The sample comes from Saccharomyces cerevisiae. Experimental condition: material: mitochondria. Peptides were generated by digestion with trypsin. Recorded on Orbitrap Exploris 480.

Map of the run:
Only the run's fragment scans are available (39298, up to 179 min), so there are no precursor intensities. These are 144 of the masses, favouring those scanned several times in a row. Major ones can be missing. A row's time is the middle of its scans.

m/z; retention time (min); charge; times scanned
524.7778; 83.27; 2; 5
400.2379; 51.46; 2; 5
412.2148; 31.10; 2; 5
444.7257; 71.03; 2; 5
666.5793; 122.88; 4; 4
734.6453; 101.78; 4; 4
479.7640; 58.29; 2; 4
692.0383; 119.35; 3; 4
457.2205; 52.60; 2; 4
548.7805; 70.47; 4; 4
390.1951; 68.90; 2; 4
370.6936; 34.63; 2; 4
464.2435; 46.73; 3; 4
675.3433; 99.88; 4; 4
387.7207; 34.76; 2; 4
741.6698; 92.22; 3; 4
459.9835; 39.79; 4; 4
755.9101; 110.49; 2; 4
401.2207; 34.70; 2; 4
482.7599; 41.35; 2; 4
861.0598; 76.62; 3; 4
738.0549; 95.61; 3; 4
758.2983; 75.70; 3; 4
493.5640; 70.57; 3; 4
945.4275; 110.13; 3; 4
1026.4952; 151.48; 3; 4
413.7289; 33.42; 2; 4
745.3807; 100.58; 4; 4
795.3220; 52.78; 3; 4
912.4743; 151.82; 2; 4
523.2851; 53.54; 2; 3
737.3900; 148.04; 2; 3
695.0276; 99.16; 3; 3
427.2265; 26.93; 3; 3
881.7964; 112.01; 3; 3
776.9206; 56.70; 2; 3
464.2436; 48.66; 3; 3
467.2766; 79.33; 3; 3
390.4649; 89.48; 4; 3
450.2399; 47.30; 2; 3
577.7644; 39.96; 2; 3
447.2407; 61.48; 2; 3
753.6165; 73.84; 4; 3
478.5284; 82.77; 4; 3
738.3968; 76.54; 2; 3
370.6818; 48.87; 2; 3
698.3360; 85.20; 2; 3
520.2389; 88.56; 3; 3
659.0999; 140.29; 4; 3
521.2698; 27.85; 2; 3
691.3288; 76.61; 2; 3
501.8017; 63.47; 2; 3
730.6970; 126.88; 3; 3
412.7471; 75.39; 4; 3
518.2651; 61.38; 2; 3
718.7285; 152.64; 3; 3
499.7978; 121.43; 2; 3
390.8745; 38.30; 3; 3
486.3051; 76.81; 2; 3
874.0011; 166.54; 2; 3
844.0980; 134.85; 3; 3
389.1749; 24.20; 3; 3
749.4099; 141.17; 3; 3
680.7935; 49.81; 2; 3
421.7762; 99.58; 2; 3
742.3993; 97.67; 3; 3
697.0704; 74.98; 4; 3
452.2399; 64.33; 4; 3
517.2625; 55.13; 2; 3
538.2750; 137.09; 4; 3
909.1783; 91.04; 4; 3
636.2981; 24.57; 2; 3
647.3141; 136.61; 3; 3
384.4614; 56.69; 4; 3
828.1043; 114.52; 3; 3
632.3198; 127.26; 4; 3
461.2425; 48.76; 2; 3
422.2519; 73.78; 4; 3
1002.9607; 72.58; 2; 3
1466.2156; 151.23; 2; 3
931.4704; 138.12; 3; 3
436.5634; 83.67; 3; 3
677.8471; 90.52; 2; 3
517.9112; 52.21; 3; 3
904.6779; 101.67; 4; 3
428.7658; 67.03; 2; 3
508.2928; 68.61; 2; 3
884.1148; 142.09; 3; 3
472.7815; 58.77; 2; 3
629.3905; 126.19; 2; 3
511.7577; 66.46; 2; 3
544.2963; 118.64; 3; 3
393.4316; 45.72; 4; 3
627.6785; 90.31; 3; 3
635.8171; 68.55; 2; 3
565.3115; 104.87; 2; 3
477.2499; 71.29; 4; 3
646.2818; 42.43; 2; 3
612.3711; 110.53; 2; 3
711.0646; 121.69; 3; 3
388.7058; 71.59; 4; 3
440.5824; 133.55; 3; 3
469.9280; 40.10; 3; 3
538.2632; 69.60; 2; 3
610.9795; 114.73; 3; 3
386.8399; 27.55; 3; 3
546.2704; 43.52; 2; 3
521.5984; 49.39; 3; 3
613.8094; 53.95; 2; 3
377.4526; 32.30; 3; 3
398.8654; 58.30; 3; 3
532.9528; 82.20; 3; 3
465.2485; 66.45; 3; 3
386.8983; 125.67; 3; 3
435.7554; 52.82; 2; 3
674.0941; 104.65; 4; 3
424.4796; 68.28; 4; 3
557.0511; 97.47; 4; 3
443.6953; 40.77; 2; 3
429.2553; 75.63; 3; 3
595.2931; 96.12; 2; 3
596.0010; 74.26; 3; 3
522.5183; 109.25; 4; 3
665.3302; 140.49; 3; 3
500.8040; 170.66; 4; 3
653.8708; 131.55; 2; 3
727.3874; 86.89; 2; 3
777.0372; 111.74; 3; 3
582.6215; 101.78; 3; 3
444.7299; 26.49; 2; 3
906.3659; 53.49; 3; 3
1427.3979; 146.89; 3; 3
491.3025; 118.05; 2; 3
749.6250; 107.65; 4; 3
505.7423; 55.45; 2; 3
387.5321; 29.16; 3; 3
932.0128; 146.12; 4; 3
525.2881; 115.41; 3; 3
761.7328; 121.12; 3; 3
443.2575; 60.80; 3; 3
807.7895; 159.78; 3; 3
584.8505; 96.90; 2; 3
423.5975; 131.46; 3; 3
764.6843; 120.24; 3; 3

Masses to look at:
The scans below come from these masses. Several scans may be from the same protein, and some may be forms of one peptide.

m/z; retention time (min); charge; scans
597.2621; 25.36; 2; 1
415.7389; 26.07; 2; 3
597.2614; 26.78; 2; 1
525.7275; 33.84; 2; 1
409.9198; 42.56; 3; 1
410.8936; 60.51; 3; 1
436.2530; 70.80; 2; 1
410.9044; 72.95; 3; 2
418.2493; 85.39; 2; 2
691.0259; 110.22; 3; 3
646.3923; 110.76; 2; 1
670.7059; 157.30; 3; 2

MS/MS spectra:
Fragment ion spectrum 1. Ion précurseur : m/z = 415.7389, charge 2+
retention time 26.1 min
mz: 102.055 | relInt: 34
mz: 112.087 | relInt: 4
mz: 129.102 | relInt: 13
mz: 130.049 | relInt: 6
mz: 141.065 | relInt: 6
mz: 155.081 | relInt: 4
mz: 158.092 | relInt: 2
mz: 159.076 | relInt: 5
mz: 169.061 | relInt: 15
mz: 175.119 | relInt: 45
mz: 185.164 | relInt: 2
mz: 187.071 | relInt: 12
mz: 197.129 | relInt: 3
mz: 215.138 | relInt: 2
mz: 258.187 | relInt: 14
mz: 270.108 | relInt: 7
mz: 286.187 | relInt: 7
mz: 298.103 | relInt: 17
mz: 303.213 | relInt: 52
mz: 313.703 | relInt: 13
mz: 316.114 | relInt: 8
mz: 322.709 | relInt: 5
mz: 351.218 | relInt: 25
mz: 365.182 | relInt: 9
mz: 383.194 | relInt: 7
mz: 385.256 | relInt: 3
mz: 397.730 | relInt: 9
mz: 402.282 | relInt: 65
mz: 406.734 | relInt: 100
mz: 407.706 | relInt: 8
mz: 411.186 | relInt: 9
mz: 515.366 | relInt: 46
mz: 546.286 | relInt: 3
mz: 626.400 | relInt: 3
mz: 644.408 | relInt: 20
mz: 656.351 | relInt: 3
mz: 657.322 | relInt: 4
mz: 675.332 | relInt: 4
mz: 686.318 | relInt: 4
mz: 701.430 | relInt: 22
Interpretation: EGELVKR
Confidence in the match: confident
Annotation:
175.12  y1+ +R
303.21  y2+ +K
402.28  y3+ +V
515.37  y4+ +L
258.19  y4++
644.41  y5+ +E
322.71  y5++
701.43  y6+ +G
351.22  y6++
187.07  b2+ +EG
316.11  b3+ +E
158.09  y1-NH3+
286.19  y2-NH3+
385.26  y3-NH3+
626.40  y5-H2O+
313.70  y5-H2O++
169.06  b2-H2O+
298.10  b3-H2O+
411.19  b4-H2O+
102.06  a1+
159.08  a2+
406.73  parent-H2O++
112.09  immonium R-NH3

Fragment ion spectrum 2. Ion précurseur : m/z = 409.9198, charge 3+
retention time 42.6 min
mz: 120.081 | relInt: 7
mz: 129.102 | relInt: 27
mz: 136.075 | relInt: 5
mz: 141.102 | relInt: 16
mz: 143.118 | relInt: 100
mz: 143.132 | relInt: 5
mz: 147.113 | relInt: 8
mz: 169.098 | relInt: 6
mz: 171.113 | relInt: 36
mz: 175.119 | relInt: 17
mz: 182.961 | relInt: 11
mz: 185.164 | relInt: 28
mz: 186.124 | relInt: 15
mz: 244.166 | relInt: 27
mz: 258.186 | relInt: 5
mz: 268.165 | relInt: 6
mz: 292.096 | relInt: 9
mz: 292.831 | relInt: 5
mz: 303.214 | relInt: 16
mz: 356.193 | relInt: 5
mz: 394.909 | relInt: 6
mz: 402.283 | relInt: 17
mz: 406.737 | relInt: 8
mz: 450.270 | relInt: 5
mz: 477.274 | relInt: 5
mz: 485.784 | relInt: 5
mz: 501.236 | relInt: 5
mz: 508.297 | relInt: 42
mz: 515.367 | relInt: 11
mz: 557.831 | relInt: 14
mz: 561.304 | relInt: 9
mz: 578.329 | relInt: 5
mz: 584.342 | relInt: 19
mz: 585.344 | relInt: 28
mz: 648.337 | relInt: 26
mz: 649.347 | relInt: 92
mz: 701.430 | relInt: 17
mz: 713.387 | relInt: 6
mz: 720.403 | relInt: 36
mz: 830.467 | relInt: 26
Compared with scan 1, this peptide measures about 397.27 Da heavier. Shared peaks include scan 1's y1+, y2+, y3+, y4+, y4++ and y6+. Moved by the same mass: that scan's b2+ to 584.34 (b5+ here), b3+ to 713.39 (b6+ here).
Interpretation: LVK[Carbamidomethyl]EGELVKR
Confidence in the match: leaning
Annotation:
175.12  y1+ +R
303.21  y2+ +K
402.28  y3+ +V
515.37  y4+ +L
258.19  y4++
701.43  y6+ +GE
830.47  y7+ +E
508.30  y8++ +K[Carbamidomethyl]
557.83  y9++ +V
584.34  b5+
713.39  b6+ +E
406.74  y7-H2O++
185.16  a2+

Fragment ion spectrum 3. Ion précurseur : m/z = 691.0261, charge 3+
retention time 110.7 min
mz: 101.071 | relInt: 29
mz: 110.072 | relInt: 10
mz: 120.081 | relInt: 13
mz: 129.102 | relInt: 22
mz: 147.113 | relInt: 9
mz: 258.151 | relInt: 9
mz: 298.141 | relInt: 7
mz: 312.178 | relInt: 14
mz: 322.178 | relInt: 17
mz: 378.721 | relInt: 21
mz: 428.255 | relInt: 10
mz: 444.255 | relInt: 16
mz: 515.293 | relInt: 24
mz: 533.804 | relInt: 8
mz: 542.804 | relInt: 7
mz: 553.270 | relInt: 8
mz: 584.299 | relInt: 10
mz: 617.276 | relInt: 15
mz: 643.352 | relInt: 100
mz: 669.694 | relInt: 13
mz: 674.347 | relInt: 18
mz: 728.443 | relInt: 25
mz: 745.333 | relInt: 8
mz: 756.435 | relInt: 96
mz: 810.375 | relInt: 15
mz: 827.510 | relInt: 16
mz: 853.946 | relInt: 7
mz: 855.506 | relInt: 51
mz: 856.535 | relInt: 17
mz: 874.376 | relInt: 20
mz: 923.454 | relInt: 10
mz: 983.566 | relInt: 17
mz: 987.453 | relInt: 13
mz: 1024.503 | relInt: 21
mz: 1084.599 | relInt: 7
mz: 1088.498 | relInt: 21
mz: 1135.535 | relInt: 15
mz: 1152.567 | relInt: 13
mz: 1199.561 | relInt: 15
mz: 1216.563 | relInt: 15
Interpretation: RSTVAQLVQTLEQHDAM[Oxidation]K
Confidence in the match: confident
Annotation:
147.11  y1+ +K
617.28  y5+
745.33  y6+ +Q
874.38  y7+ +E
987.45  y8+ +L
1088.50  y9+ +T
1216.56  y10+ +Q
444.26  b4+
515.29  b5+ +A
258.15  b5++
643.35  b6+ +Q
322.18  b6++
756.44  b7+ +L
378.72  b7++
855.51  b8+ +V
428.26  b8++
983.57  b9+ +Q
1084.60  b10+ +T
542.80  b10++
853.95  b15++
129.10  y1-H2O+
553.27  y5-CH4SO+
810.38  y7-CH4SO+
923.45  y8-CH4SO+
1024.50  y9-CH4SO+
1152.57  y10-CH4SO+
533.80  b10-H2O++
728.44  a7+
827.51  a8+
669.69  parent-CH4SO+++
101.07  immonium Q
110.07  immonium H

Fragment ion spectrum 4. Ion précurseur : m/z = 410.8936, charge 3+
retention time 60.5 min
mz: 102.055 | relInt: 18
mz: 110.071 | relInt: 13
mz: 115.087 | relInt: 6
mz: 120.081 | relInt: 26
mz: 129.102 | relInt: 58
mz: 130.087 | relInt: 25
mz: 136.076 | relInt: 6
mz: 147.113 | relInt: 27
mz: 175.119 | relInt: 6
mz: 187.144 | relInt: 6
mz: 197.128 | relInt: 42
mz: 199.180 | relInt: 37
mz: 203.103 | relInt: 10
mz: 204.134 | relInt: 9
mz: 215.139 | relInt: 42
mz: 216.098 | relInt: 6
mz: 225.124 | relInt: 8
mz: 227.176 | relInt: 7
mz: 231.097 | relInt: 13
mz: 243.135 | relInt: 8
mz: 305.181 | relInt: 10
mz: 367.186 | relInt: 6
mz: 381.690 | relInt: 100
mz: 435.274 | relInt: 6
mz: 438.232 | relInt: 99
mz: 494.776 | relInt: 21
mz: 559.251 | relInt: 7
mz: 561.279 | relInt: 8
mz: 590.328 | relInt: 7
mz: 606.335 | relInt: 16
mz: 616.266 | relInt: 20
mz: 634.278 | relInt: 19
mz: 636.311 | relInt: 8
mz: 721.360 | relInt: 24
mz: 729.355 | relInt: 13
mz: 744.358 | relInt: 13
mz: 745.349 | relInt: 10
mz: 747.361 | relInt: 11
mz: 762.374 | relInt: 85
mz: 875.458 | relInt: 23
Interpretation: ELIIGDRQ[Deamidated]TGK
Confidence in the match: confident
Annotation:
147.11  y1+ +K
204.13  y2+ +G
305.18  y3+ +T
590.33  y5+ +RQ[Deamidated]
762.37  y7+ +GD
381.69  y7++
875.46  y8+ +I
438.23  y8++
494.78  y9++ +I
243.14  b2+ +EL
129.10  y1-H2O+
130.09  y1-NH3+
744.36  y7-H2O+
745.35  y7-NH3+
225.12  b2-H2O+
102.06  a1+
215.14  a2+
199.18  int. LI-CO
203.10  int. Q[Deamidated]T-CO
227.18  int. LI
231.10  int. Q[Deamidated]T

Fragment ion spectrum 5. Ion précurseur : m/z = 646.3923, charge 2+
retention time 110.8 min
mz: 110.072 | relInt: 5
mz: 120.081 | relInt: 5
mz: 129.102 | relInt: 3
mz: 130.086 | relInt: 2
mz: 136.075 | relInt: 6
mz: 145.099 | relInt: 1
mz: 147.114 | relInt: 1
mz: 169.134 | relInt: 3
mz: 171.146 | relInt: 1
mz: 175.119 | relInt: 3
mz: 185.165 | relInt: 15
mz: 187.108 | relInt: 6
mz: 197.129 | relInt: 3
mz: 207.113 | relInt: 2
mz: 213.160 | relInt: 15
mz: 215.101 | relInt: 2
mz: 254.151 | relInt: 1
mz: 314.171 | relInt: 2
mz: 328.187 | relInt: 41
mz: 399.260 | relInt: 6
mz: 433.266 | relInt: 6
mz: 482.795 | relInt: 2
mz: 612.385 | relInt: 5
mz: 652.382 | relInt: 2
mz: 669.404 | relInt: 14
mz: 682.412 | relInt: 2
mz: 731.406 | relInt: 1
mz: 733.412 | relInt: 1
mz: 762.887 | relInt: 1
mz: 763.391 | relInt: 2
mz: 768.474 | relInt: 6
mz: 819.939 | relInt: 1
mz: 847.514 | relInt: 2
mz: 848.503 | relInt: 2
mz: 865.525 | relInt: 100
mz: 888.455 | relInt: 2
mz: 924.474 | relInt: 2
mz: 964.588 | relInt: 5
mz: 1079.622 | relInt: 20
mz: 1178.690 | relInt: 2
Interpretation: IVDVPVGPGLLGR
Confidence in the match: confident
Annotation:
175.12  y1+ +R
612.39  y6+
669.40  y7+ +G
768.47  y8+ +V
865.53  y9+ +P
433.27  y9++
964.59  y10+ +V
1079.62  y11+ +D
1178.69  y12+ +V
213.16  b2+ +IV
328.19  b3+ +D
652.38  y7-NH3+
848.50  y9-NH3+
185.17  a2+
169.13  int. VP-CO
187.11  int. VD-CO
197.13  int. VP
215.10  int. VD
254.15  int. PVG
314.17  int. VDV

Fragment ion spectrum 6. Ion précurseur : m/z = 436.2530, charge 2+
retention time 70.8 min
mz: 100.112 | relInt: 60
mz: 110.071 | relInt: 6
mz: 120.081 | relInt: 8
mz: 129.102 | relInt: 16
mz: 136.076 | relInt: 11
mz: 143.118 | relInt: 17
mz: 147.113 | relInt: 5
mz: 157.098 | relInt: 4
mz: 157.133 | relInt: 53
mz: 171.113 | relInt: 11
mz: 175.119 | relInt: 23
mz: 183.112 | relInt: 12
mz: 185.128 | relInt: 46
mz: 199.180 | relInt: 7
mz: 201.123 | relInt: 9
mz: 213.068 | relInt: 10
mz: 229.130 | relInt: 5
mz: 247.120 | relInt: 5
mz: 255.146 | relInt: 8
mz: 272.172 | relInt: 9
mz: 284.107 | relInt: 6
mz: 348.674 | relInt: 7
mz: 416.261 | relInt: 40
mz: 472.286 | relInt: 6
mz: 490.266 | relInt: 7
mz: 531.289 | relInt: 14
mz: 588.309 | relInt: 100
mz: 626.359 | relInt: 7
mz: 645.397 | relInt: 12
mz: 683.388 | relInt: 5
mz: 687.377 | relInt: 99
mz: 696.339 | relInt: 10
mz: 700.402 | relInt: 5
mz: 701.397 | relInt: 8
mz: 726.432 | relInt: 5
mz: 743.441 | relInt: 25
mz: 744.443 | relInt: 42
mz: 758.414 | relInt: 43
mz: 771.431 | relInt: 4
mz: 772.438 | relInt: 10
Interpretation: LAVGDGIAR
Confidence in the match: confident
Annotation:
175.12  y1+ +R
416.26  y4+ +GIA
531.29  y5+ +D
588.31  y6+ +G
687.38  y7+ +V
758.41  y8+ +A
185.13  b2+ +LA
229.13  y2-NH3+
157.13  a2+
129.10  int. VG-CO
143.12  int. AV-CO
157.10  int. VG
171.11  int. AV

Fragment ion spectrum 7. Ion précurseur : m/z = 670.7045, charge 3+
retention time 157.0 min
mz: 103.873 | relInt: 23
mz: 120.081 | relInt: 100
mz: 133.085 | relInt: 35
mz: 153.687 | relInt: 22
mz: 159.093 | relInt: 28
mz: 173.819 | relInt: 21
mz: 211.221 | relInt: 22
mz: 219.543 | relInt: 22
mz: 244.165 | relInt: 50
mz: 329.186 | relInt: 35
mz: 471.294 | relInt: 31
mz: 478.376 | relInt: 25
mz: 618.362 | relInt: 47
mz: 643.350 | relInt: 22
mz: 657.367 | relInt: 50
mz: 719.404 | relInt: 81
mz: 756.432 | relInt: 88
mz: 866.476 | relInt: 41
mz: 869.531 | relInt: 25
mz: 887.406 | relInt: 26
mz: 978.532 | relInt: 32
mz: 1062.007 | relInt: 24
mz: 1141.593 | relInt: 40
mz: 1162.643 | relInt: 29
Interpretation: IPSVLM[Oxidation]VLSSTFTFGGLPK
Confidence in the match: fairly confident
Annotation:
244.17  y2+ +PK
471.29  y5+ +GGL
618.36  y6+ +F
719.40  y7+ +T
866.48  y8+ +F
1141.59  y11+ +SST
657.37  b6+
756.43  b7+ +V
869.53  b8+ +L
643.35  int. PSVLM[Oxidation]V
120.08  immonium F

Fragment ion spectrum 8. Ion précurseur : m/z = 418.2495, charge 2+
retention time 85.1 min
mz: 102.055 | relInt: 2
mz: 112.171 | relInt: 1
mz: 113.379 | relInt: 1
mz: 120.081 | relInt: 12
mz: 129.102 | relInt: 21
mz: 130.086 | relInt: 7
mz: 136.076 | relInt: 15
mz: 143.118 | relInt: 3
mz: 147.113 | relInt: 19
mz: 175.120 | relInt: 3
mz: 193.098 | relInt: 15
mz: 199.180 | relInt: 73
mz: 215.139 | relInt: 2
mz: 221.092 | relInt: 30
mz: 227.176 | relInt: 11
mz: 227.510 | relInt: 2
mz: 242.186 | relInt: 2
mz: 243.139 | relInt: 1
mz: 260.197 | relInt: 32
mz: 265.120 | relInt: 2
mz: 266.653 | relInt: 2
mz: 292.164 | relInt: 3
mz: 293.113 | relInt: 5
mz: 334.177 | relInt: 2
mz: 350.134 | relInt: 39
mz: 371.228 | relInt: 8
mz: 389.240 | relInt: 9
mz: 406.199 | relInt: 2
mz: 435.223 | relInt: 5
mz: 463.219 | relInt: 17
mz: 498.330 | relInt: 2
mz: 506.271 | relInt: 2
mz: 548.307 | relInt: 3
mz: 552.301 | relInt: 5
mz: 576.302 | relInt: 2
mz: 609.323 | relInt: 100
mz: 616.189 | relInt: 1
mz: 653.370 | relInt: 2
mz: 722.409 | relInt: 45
Interpretation: LLGYEIK
Confidence in the match: confident
Annotation:
147.11  y1+ +K
260.20  y2+ +I
389.24  y3+ +E
552.30  y4+ +Y
609.32  y5+ +G
722.41  y6+ +L
227.18  b2+ +LL
576.30  b5+ +GYE
129.10  y1-H2O+
130.09  y1-NH3+
242.19  y2-H2O+
371.23  y3-H2O+
199.18  a2+
548.31  a5+
193.10  int. GY-CO
221.09  int. GY
265.12  int. YE-CO
293.11  int. YE
334.18  int. LGY
350.13  int. GYE
406.20  int. YEI
463.22  int. LGYE
102.06  immonium E
136.08  immonium Y

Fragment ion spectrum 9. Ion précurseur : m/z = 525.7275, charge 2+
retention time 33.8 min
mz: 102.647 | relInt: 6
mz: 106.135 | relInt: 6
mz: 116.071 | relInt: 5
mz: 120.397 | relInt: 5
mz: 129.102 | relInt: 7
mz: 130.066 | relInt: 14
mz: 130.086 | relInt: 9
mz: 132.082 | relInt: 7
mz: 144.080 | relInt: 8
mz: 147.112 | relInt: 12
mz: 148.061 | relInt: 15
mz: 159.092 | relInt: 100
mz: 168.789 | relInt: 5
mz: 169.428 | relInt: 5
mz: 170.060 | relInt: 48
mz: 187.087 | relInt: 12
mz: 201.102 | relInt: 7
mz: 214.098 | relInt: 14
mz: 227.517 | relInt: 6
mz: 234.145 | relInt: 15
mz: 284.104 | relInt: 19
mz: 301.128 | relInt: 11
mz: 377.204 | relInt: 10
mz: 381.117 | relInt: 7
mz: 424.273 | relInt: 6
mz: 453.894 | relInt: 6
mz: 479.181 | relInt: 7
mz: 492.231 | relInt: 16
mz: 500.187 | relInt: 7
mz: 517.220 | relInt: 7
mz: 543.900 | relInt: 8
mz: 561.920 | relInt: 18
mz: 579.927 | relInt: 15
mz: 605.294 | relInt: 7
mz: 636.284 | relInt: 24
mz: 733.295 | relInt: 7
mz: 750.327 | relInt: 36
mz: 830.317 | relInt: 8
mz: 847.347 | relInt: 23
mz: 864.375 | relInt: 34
Interpretation: WNNGSDE[Methyl]SK
Confidence in the match: fairly confident
Annotation:
147.11  y1+ +K
234.15  y2+ +S
377.20  y3+ +E[Methyl]
492.23  y4+ +D
636.28  y6+ +GS
750.33  y7+ +N
864.38  y8+ +N
301.13  b2+ +WN
129.10  y1-H2O+
130.09  y1-NH3+
733.30  y7-NH3+
847.35  y8-NH3+
284.10  b2-NH3+
517.22  parent-NH3++
159.09  immonium W

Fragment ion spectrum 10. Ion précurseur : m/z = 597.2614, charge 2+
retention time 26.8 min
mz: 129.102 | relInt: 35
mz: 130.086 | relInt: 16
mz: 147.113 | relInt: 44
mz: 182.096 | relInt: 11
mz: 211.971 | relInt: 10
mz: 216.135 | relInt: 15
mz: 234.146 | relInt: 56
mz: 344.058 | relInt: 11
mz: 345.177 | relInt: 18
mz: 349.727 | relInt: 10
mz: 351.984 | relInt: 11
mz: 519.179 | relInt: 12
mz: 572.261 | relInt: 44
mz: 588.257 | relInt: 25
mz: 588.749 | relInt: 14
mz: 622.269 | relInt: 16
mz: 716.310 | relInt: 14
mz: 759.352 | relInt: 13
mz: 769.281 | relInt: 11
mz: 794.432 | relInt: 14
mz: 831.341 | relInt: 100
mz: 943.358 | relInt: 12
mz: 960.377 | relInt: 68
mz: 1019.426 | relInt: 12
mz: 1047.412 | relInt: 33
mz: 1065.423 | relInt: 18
Interpretation: RWNN[Deamidated]GSDESK
Confidence in the match: confident
Annotation:
147.11  y1+ +K
234.15  y2+ +S
622.27  y6+
572.26  b4+
716.31  b6+ +GS
831.34  b7+ +D
960.38  b8+ +E
1047.41  b9+ +S
129.10  y1-H2O+
130.09  y1-NH3+
216.14  y2-H2O+
345.18  y3-H2O+
943.36  b8-NH3+
588.26  parent-H2O++
588.75  parent-NH3++

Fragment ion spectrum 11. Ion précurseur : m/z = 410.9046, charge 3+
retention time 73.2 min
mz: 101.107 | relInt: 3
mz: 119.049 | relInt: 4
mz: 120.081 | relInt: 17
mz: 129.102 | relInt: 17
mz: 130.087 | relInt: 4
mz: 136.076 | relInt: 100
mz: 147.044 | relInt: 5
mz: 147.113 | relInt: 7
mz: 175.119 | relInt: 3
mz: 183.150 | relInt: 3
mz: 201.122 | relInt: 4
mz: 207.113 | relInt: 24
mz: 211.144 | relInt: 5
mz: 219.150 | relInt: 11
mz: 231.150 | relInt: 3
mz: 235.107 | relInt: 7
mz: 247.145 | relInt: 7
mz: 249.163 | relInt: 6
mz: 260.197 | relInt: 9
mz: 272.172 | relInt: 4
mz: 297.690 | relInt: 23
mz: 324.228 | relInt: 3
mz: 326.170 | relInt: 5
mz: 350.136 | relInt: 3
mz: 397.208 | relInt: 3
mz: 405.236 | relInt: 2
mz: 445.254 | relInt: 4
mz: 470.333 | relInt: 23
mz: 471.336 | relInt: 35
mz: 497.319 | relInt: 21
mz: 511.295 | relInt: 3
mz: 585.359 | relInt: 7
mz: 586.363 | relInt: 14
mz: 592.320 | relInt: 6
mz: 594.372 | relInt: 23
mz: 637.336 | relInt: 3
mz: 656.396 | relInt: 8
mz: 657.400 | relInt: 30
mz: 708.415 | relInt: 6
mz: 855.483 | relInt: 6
Interpretation: unassigned

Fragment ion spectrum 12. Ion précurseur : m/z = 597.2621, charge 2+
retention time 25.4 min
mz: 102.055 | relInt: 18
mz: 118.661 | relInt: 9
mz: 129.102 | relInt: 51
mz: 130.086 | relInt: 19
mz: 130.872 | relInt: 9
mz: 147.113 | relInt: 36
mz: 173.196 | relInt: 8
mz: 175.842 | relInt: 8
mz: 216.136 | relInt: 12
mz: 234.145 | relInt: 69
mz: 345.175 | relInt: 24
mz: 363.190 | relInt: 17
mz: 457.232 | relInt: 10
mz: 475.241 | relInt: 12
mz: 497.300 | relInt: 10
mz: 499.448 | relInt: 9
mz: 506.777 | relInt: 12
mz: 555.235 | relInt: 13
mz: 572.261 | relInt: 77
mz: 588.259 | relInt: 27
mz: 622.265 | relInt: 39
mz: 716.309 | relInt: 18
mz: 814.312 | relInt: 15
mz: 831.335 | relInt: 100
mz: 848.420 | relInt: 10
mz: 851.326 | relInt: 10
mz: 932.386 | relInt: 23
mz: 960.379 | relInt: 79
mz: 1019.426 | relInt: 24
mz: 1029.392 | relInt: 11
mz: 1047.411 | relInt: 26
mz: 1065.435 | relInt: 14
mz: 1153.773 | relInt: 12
Same precursor as scan 10. Shared peaks include that scan's b4+, b6+, b7+, b8+, b9+, y1+, y2+ and y6+.
Interpretation: RWNN[Deamidated]GSDESK
Confidence in the match: confident
Annotation:
147.11  y1+ +K
234.15  y2+ +S
363.19  y3+ +E
622.27  y6+ +GSD
851.33  y8+ +NN[Deamidated]
457.23  b3+ +RWN
572.26  b4+ +N[Deamidated]
716.31  b6+ +GS
831.34  b7+ +D
960.38  b8+ +E
1047.41  b9+ +S
129.10  y1-H2O+
130.09  y1-NH3+
216.14  y2-H2O+
345.18  y3-H2O+
555.24  b4-NH3+
814.31  b7-NH3+
1029.39  b9-H2O+
932.39  a8+
588.26  parent-H2O++
102.06  immonium E

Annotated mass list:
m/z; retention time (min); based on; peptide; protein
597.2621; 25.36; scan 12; RWNN[Deamidated]GSDESK; ATP1
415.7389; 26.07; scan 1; EGELVKR; ATP1
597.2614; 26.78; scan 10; RWNN[Deamidated]GSDESK; ATP1
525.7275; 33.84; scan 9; WNNGSDE[Methyl]SK; ATP1
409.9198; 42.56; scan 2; LVK[Carbamidomethyl]EGELVKR (uncertain); ATP1, if the peptide is right
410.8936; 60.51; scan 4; ELIIGDRQ[Deamidated]TGK; ATP1
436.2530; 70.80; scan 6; LAVGDGIAR; ATP1
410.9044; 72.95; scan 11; not assigned; -
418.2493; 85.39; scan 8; LLGYEIK; MDM38 (or a close relative)
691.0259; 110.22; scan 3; RSTVAQLVQTLEQHDAM[Oxidation]K; ATP1
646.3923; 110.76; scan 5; IVDVPVGPGLLGR; ATP1
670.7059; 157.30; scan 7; IPSVLM[Oxidation]VLSSTFTFGGLPK; MDM38

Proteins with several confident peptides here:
- Scans 1, 3, 4, 5, 6, 9, 10 and 12: 7 peptides of ATP synthase subunit alpha, mitochondrial (ATP1, P07251). These scans cover residues 69-77, 121-127, 131-143, 202-212, 225-234 and 247-264 of its 545 residues. Scan 2 may belong here too.
- Scans 7 and 8: 2 peptides of Mitochondrial distribution and morphology protein 38 (MDM38, Q08179). These scans cover residues 100-106 and 346-364 of its 573 residues. 1 of the peptides could also come from a close relative.